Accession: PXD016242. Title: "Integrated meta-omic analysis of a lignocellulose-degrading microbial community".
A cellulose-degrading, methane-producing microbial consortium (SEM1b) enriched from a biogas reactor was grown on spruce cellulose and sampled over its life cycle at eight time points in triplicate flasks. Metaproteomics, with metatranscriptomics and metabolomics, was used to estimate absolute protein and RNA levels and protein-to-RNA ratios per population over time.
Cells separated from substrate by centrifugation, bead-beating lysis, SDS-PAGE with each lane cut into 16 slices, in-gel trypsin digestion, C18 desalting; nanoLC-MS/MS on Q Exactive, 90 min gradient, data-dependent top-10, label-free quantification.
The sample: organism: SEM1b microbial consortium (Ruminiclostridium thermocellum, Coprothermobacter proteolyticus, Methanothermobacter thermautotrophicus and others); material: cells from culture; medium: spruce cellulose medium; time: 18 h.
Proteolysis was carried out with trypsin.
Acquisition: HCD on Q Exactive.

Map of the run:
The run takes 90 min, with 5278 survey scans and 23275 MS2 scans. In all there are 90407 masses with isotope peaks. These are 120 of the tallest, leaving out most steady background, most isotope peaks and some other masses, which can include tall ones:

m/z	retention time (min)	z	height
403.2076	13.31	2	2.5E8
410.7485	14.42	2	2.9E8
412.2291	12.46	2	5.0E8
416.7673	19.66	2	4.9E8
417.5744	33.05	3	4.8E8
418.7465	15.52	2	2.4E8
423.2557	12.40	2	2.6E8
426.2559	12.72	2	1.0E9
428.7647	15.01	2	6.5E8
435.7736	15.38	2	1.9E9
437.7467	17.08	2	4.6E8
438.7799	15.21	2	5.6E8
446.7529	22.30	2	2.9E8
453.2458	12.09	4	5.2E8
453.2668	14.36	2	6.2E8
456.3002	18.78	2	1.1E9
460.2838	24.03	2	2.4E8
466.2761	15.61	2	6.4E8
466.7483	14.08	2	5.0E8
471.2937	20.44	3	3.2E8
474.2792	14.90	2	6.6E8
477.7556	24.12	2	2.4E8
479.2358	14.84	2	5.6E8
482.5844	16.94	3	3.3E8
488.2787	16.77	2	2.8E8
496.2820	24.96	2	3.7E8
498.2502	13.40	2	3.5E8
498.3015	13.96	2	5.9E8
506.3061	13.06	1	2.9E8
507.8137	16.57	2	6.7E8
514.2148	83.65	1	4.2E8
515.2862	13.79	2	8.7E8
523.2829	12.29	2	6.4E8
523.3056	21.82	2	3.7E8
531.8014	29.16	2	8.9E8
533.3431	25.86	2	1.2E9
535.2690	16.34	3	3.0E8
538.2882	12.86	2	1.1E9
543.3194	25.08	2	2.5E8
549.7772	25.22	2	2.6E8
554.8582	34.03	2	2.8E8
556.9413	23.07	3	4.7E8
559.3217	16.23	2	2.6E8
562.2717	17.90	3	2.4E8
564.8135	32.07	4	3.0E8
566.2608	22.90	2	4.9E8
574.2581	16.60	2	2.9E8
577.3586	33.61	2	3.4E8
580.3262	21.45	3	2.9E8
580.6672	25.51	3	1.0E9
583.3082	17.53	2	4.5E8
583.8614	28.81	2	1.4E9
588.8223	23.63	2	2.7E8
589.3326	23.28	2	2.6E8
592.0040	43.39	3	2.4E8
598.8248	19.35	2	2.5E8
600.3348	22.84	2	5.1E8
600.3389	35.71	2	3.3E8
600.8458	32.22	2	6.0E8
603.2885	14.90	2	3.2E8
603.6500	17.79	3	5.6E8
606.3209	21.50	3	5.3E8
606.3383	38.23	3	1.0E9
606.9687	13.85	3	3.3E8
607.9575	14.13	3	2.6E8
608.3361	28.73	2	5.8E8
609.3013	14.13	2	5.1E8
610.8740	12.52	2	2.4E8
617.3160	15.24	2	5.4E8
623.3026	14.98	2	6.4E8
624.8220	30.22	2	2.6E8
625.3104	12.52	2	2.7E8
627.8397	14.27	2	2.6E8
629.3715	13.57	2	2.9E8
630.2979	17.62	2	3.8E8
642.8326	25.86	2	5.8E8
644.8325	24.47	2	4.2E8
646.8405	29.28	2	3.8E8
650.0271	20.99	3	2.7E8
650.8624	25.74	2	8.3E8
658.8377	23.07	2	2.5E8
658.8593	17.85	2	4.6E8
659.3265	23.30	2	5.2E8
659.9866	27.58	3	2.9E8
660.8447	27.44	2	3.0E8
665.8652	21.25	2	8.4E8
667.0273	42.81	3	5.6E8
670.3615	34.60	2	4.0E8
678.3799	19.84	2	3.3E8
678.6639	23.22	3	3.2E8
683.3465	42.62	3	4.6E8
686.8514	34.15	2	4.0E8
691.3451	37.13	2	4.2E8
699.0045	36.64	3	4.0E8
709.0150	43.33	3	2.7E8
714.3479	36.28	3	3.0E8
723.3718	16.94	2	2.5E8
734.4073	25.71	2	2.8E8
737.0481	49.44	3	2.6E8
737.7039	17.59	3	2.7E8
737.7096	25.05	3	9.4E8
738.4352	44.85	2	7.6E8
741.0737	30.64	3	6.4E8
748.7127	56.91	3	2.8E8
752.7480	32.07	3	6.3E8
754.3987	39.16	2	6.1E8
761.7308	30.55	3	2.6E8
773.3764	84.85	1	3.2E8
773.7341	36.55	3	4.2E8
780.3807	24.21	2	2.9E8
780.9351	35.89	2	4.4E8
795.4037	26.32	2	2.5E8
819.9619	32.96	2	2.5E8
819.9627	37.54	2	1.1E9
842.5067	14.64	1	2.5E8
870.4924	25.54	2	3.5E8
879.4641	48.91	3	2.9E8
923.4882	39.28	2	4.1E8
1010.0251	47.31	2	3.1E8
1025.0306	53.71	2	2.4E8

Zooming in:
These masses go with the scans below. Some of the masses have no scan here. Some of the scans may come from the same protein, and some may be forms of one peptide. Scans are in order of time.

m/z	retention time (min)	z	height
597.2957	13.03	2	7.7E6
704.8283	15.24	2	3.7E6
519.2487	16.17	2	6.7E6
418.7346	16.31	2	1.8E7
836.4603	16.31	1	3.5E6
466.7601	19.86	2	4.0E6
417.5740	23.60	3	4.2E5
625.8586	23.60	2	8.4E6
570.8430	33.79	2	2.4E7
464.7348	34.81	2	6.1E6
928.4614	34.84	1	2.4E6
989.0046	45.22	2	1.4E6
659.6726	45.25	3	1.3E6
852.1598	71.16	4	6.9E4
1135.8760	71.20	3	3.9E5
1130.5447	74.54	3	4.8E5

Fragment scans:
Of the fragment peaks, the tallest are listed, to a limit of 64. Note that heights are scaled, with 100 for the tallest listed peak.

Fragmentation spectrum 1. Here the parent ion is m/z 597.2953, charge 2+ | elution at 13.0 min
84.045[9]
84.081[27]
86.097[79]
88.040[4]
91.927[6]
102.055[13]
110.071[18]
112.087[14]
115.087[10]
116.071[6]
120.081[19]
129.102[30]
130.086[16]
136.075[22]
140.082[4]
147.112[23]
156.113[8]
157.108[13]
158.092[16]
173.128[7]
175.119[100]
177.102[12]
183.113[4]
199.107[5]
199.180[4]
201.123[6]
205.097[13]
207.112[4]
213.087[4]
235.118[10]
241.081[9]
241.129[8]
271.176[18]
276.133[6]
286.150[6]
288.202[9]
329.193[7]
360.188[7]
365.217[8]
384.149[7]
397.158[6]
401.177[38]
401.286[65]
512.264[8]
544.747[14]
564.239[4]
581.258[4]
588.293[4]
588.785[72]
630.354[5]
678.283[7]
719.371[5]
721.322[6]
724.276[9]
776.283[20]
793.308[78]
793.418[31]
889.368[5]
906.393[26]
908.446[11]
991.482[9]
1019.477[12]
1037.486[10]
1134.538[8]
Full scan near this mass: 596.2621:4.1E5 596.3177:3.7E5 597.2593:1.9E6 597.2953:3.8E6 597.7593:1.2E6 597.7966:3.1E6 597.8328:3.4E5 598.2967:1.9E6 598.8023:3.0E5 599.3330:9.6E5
Best hit: REDYNDIIR - 90%
Protein: Diaminopimelate decarboxylase (lysA, A3DD89, Acetivibrio thermocellus)
Peaks accounted for: 84.05 (imm(E-18)); 86.10 (imm(L/I)); 88.04 (imm(D)); 102.06 (imm(E)); 112.09 (imm(R-17)); 136.08 (imm(Y)); 157.11 (y1-18); 158.09 (y1-17); 175.12 (y1); 271.18 (y2-17); 286.15 (b2); 288.20 (y2); 384.15 (b3-17); 397.16 (b6(2+)); 401.18 (b3); 401.29 (y3); 564.24 (b4); 588.29 (p-18(2+)); 588.79 (p-17(2+)); 630.35 (y5); 678.28 (b5); 776.28 (b6-17); 793.31 (b6); 793.42 (y6); 889.37 (b7-17); 906.39 (b7); 908.45 (y7); 991.48 (a8); 1019.48 (b8); 1037.49 (y8)

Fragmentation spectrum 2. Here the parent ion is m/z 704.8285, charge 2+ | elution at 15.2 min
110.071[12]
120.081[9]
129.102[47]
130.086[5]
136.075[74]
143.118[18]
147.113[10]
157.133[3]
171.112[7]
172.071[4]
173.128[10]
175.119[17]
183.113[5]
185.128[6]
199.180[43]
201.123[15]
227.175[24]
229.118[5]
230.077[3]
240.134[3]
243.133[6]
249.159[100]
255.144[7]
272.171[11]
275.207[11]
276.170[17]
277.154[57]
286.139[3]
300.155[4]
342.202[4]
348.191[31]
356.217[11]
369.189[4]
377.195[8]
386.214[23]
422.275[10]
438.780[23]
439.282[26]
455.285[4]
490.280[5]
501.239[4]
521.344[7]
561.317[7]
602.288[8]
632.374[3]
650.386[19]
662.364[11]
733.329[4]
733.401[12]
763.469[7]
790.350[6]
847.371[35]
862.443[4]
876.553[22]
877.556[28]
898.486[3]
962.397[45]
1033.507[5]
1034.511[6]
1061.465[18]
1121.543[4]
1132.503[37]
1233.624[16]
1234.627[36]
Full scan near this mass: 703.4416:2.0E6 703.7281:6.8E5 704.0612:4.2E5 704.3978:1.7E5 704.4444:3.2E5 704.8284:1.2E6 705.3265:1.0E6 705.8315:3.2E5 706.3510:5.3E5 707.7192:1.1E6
Best hit: YIAVDGGMTDNPR - 99%
Protein: Diaminopimelate decarboxylase (lysA, A3DD89, Acetivibrio thermocellus)
Peaks accounted for: 136.08 (imm(Y)); 143.12 (internal-AV-28); 157.13 (internal-IA-28); 171.11 (internal-AV); 175.12 (y1); 185.13 (internal-IA); 230.08 (internal-DN); 249.16 (a2); 255.14 (y2-17); 272.17 (y2); 277.15 (b2); 286.14 (internal-AVD); 348.19 (b3); 369.19 (y3-17); 386.21 (y3); 501.24 (y4); 602.29 (y5); 733.33 (y6); 790.35 (y7); 847.37 (y8); 962.40 (y9); 1061.47 (y10); 1132.50 (y11)

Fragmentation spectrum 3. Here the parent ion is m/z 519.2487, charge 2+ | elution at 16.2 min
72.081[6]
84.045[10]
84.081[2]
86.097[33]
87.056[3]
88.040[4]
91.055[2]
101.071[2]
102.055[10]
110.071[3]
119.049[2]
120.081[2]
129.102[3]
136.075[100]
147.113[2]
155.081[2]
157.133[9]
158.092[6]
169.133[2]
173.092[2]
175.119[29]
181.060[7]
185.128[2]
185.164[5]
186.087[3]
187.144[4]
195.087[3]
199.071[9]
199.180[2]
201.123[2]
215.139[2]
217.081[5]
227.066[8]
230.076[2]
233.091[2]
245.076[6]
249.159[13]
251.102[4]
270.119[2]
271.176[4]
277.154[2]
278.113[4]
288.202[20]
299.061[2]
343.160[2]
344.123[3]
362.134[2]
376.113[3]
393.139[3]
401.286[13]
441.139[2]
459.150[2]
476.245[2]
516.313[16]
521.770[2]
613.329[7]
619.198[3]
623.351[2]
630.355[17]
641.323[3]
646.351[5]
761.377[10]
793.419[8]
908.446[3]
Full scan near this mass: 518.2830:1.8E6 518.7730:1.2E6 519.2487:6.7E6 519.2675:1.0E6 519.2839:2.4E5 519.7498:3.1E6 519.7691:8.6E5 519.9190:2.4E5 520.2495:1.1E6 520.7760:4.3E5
Against scan 1, the neutral mass is about 156.09 Da lighter. The peaks in common include that scan's y1, y2, y3, y5, y6 and y7. Moved by the same mass: scan 1's b3 to 245.08 (b2 here).
Best hit: EDYNDIIR - 99%
Protein: Diaminopimelate decarboxylase (lysA, A3DD89, Acetivibrio thermocellus)
Peaks accounted for: 84.05 (imm(E-18)); 86.10 (imm(L/I)); 87.06 (imm(N)); 88.04 (imm(D)); 102.06 (a1); 136.08 (imm(Y)); 158.09 (y1-17); 175.12 (y1); 217.08 (a2); 227.07 (b2-18); 230.08 (internal-ND); 245.08 (b2); 271.18 (y2-17); 278.11 (internal-YN); 288.20 (y2); 343.16 (internal-NDI); 393.14 (internal-DYN); 401.29 (y3); 516.31 (y4); 613.33 (y5-17); 619.20 (b5-18); 630.36 (y5); 793.42 (y6); 908.45 (y7)

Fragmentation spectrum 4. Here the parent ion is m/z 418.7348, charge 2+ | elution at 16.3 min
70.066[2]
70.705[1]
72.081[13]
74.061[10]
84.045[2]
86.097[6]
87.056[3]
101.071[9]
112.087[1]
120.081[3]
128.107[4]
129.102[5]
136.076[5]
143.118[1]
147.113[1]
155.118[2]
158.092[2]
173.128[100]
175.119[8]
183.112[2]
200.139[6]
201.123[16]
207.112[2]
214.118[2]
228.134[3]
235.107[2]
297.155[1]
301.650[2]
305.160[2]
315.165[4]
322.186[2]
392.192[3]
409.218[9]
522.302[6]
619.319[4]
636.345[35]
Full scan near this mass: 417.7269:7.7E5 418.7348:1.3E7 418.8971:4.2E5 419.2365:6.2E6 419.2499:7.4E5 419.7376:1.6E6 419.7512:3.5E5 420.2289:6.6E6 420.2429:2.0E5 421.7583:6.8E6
Best hit: TVNISFR - 99%
Protein: Diaminopimelate decarboxylase (lysA, A3DD89, Acetivibrio thermocellus)
Peaks accounted for: 72.08 (imm(V)); 74.06 (a1); 86.10 (imm(L/I)); 87.06 (imm(N)); 112.09 (imm(R-17)); 120.08 (imm(F)); 158.09 (y1-17); 173.13 (a2); 175.12 (y1); 183.11 (b2-18); 200.14 (internal-NI-28); 201.12 (b2); 207.11 (internal-SF-28); 214.12 (internal-VN); 228.13 (internal-NI); 235.11 (internal-SF); 297.16 (b3-18); 305.16 (y2-17); 315.17 (b3); 322.19 (y2); 392.19 (y3-17); 409.22 (y3); 522.30 (y4); 619.32 (y5-17); 636.35 (y5)

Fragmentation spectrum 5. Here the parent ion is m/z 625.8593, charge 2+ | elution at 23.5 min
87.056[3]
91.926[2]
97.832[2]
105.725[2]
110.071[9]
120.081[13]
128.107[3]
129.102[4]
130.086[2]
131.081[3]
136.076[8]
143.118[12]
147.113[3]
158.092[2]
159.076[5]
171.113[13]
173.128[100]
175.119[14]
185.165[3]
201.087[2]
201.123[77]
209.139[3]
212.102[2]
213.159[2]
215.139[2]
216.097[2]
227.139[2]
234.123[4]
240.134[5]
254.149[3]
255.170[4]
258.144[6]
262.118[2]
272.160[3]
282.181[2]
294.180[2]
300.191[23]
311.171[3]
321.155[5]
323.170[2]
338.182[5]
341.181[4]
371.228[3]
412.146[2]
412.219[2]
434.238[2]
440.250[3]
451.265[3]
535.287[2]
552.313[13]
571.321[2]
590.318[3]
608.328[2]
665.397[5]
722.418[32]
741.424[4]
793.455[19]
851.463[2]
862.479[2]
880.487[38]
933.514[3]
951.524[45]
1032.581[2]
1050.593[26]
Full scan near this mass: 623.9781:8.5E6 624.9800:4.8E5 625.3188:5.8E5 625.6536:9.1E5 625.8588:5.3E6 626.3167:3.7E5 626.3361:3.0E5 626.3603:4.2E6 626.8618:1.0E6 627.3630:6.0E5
Best hit: SIVASAGITLYR - 99%
Protein: Diaminopimelate decarboxylase (lysA, A3DD89, Acetivibrio thermocellus)
Peaks accounted for: 131.08 (internal-AS-28); 136.08 (imm(Y)); 143.12 (internal-VA-28); 158.09 (y1-17); 159.08 (internal-AS); 171.11 (internal-VA); 173.13 (a2); 175.12 (y1); 185.17 (internal-IV-28); 201.12 (b2); 213.16 (internal-IV); 215.14 (internal-IT); 216.10 (internal-SAG); 240.13 (internal-VAS-18); 254.15 (internal-GIT-18); 258.14 (internal-VAS); 272.16 (internal-GIT); 282.18 (b3-18); 300.19 (b3); 321.16 (y2-17); 338.18 (y2); 371.23 (b4); 434.24 (y3-17); 440.25 (b5-18); 451.27 (y3); 535.29 (y4-17); 552.31 (y4); 665.40 (y5); 722.42 (y6); 793.46 (y7); 862.48 (y8-18); 880.49 (y8); 933.51 (y9-18); 951.52 (y9); 1032.58 (y10-18); 1050.59 (y10)

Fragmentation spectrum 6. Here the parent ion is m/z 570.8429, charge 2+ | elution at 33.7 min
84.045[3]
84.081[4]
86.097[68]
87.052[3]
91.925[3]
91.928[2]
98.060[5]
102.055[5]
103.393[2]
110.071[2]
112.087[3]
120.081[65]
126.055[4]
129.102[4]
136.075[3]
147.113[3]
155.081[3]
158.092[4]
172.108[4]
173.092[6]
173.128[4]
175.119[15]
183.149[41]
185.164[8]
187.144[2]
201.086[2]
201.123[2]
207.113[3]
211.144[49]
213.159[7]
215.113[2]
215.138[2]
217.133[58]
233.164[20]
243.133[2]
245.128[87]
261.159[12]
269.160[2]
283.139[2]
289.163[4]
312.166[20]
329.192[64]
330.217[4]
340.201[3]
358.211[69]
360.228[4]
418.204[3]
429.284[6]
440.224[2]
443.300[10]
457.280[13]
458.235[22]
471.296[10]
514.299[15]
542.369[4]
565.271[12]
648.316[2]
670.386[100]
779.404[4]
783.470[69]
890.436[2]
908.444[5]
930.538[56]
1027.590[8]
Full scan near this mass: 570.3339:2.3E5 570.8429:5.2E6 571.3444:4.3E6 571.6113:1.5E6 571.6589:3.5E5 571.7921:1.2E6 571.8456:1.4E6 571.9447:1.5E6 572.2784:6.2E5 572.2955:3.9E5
Best hit: LPFIVIEPGR - 99%
Protein: Diaminopimelate decarboxylase (lysA, A3DD89, Acetivibrio thermocellus)
Peaks accounted for: 84.05 (imm(E-18)); 86.10 (imm(L/I)); 102.06 (imm(E)); 112.09 (imm(R-17)); 120.08 (imm(F)); 155.08 (internal-PG); 158.09 (y1-17); 175.12 (y1); 183.15 (a2); 185.16 (internal-IV-28); 211.14 (b2); 213.16 (internal-IV); 215.11 (y2-17); 215.14 (internal-IE-28); 217.13 (internal-PF-28); 233.16 (internal-FI-28); 243.13 (internal-IE); 245.13 (internal-PF); 261.16 (internal-FI); 312.17 (y3-17); 329.19 (y3); 330.22 (a3); 340.20 (b3-18); 358.21 (b3); 360.23 (internal-FIV); 440.22 (y4-18); 443.30 (a4); 457.28 (internal-PFIV); 458.24 (y4); 471.30 (b4); 514.30 (y9(2+)); 670.39 (y6); 783.47 (y7); 930.54 (y8); 1027.59 (y9)

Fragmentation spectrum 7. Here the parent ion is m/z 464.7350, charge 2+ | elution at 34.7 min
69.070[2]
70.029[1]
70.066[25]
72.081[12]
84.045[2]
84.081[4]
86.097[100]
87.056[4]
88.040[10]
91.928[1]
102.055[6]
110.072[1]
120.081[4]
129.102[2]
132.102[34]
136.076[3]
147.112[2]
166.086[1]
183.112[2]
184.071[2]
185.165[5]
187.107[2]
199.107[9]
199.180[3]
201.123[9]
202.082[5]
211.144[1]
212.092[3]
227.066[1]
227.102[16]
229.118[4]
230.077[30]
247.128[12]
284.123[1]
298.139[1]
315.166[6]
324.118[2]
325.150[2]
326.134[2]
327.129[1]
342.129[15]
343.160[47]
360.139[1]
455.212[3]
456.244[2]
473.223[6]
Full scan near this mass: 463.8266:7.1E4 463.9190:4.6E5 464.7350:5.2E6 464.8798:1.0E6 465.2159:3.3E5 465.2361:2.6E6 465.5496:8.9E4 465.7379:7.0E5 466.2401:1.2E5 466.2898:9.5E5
Best hit: NDIIPEDL - 99%
Protein: Diaminopimelate decarboxylase (lysA, A3DD89, Acetivibrio thermocellus)
Peaks accounted for: 70.07 (imm(P)); 84.05 (imm(E-18)); 86.10 (imm(L/I)); 87.06 (a1); 88.04 (imm(D)); 102.06 (imm(E)); 132.10 (y1); 199.11 (internal-PE-28); 202.08 (a2); 211.14 (internal-IP); 227.10 (internal-PE); 229.12 (y2-18); 230.08 (b2); 247.13 (y2); 315.17 (a3); 324.12 (internal-PED-18); 325.15 (b3-18); 326.13 (b3-17); 342.13 (internal-PED); 343.16 (b3); 455.21 (y4-18); 456.24 (b4); 473.22 (y4)

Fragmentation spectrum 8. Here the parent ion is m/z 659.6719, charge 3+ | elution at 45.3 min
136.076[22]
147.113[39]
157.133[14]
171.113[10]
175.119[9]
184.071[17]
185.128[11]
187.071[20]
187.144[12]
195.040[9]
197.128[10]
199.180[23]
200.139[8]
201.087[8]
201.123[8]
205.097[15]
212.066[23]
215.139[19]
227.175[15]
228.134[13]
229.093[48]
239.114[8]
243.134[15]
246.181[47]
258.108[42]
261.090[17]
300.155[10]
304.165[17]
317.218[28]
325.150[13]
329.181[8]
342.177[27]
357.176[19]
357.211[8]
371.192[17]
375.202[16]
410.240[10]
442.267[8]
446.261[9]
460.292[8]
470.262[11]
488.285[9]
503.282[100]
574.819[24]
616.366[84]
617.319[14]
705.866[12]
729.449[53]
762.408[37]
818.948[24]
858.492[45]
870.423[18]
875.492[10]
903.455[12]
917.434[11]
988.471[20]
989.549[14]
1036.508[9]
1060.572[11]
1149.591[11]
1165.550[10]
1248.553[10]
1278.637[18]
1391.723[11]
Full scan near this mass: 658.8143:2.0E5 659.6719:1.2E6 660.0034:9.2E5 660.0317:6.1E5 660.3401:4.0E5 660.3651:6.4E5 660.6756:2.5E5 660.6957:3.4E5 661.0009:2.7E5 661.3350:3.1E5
Best hit: FGVALENGEAMEIIGEAVK - 99%
Protein: Diaminopimelate decarboxylase (lysA, A3DD89, Acetivibrio thermocellus)
Peaks accounted for: 147.11 (y1); 157.13 (internal-AL-28); 171.11 (internal-VA); 185.13 (internal-AL); 187.07 (internal-GE); 199.18 (internal-II-28); 201.09 (internal-EA); 205.10 (b2); 215.14 (internal-LE-28); 227.18 (internal-II); 228.13 (internal-GVA); 243.13 (internal-LE); 246.18 (y2); 258.11 (internal-GEA); 261.09 (internal-ME); 300.16 (internal-IGE); 304.17 (b3); 317.22 (y3); 357.18 (internal-LEN); 371.19 (internal-IGEA); 375.20 (b4); 446.26 (y4); 460.29 (a5); 488.29 (b5); 503.28 (y5); 616.37 (y6); 729.45 (y7); 858.49 (y8); 917.43 (b9); 988.47 (b10); 1060.57 (y10); 1248.55 (b12)

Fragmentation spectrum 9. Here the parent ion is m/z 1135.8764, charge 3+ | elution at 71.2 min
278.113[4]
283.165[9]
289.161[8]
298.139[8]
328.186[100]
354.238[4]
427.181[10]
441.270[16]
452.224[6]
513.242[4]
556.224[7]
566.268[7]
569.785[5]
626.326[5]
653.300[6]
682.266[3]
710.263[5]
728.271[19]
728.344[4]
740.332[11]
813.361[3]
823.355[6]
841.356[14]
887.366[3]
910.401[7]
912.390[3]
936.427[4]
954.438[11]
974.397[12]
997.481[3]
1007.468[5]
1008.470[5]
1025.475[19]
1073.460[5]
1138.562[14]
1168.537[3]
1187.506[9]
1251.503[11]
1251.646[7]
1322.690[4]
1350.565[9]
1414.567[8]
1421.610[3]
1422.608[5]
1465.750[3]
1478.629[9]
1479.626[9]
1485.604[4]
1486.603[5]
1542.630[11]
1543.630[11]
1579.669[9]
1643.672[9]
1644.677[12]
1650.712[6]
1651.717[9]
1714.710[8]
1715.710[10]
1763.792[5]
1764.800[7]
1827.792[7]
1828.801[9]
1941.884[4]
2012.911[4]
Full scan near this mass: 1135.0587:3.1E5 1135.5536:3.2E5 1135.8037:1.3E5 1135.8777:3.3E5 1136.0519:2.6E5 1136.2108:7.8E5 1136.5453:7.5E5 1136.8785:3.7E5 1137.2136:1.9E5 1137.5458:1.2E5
Best hit: DVLLPEAEEGDILAILATGAYNYSM(+15.99)SSNYNR - 99%
Protein: Diaminopimelate decarboxylase (lysA, A3DD89, Acetivibrio thermocellus)
Peaks accounted for: 278.11 (internal-YN); 289.16 (y2); 298.14 (internal-PEA); 328.19 (b3); 427.18 (internal-PEAE); 441.27 (b4); 452.22 (y3); 556.22 (internal-PEAEE); 566.27 (y4); 653.30 (y5); 740.33 (y6); 887.37 (y7); 910.40 (y8-64); 974.40 (y8); 1073.46 (y9-64); 1168.54 (b11); 1187.51 (y10-64); 1251.50 (y10); 1350.57 (y11-64); 1414.57 (y11); 1421.61 (y12-64); 1422.61 (y12-64+i); 1465.75 (b14); 1478.63 (y13-64); 1479.63 (y13-64+i); 1485.60 (y12); 1486.60 (y12+i); 1542.63 (y13); 1543.63 (y13+i); 1579.67 (y14-64); 1643.67 (y14); 1644.68 (y14+i); 1650.71 (y15-64); 1651.72 (y15-64+i); 1714.71 (y15); 1715.71 (y15+i); 1763.79 (y16-64); 1764.80 (y16-64+i); 1827.79 (y16); 1828.80 (y16+i)

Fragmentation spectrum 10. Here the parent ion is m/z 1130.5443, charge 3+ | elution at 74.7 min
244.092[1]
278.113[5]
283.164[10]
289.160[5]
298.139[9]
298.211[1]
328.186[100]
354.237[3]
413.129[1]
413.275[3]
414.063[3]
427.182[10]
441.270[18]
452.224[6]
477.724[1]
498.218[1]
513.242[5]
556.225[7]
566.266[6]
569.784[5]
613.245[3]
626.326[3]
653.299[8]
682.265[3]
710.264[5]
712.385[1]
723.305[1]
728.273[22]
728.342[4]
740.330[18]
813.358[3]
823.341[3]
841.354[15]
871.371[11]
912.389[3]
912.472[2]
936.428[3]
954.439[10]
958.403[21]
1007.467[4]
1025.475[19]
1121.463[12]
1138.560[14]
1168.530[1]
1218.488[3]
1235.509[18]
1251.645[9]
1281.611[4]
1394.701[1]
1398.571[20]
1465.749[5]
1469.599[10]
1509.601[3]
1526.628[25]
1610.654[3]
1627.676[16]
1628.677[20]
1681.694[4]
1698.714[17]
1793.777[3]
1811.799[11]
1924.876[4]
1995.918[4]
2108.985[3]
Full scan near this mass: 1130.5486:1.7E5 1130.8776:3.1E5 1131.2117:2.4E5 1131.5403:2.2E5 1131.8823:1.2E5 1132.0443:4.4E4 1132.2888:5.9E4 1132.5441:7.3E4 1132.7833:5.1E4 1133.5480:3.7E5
Against scan 9, the neutral mass is about 16.00 Da lighter. Recurring here: that scan's b4, b11, b14, y2, y3, y4, y5 and y6. Moved by the same mass: scan 9's y7 to 871.37, y8 to 958.40, y10 to 1235.51, y11 to 1398.57, y12 to 1469.60.
Best hit: DVLLPEAEEGDILAILATGAYNYSMSSNYNR - 99%
Protein: Diaminopimelate decarboxylase (lysA, A3DD89, Acetivibrio thermocellus)
Peaks accounted for: 278.11 (internal-YN); 289.16 (y2); 298.14 (internal-PEA); 298.21 (internal-ILA); 328.19 (b3); 413.28 (a4); 427.18 (y7-18(2+)); 441.27 (b4); 452.22 (y3); 556.23 (internal-PEAEE); 566.27 (y4); 613.25 (internal-PEAEEG); 653.30 (y5); 723.31 (y6-17); 740.33 (y6); 841.35 (y15-17(2+)); 871.37 (y7); 954.44 (y17-17(2+)); 958.40 (y8); 1121.46 (y9); 1168.53 (b11); 1218.49 (y10-17); 1235.51 (y10); 1281.61 (b12); 1394.70 (b13); 1398.57 (y11); 1465.75 (b14); 1469.60 (y12); 1509.60 (y13-17); 1526.63 (y13); 1610.65 (y14-17); 1627.68 (y14); 1628.68 (y14+i); 1681.69 (y15-17); 1698.71 (y15); 1793.78 (y16-18); 1811.80 (y16); 1924.88 (y17); 1995.92 (y18); 2108.99 (y19)

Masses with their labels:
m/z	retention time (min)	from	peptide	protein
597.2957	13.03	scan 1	REDYNDIIR	lysA
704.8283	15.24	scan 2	YIAVDGGMTDNPR	lysA
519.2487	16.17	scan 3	EDYNDIIR	lysA
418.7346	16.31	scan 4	TVNISFR	lysA
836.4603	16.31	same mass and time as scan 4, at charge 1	TVNISFR	lysA
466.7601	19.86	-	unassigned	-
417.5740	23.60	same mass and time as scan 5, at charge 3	SIVASAGITLYR	lysA
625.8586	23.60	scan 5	SIVASAGITLYR	lysA
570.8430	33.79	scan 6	LPFIVIEPGR	lysA
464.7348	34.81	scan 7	NDIIPEDL	lysA
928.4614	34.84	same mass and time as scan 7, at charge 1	NDIIPEDL	lysA
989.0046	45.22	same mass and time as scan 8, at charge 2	FGVALENGEAMEIIGEAVK	lysA
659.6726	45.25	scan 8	FGVALENGEAMEIIGEAVK	lysA
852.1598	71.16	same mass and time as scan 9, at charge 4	DVLLPEAEEGDILAILATGAYNYSM(+15.99)SSNYNR	lysA
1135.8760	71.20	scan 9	DVLLPEAEEGDILAILATGAYNYSM(+15.99)SSNYNR	lysA
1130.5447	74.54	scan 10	DVLLPEAEEGDILAILATGAYNYSMSSNYNR	lysA

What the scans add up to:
- Scans 1, 2, 3, 4, 5, 6, 7, 8, 9 and 10: 9 peptides of Diaminopimelate decarboxylase (lysA, A3DD89, Acetivibrio thermocellus). These scans cover residues 150-156, 178-196, 285-306, 319-331, 371-401 and 421-437 of its 437 residues.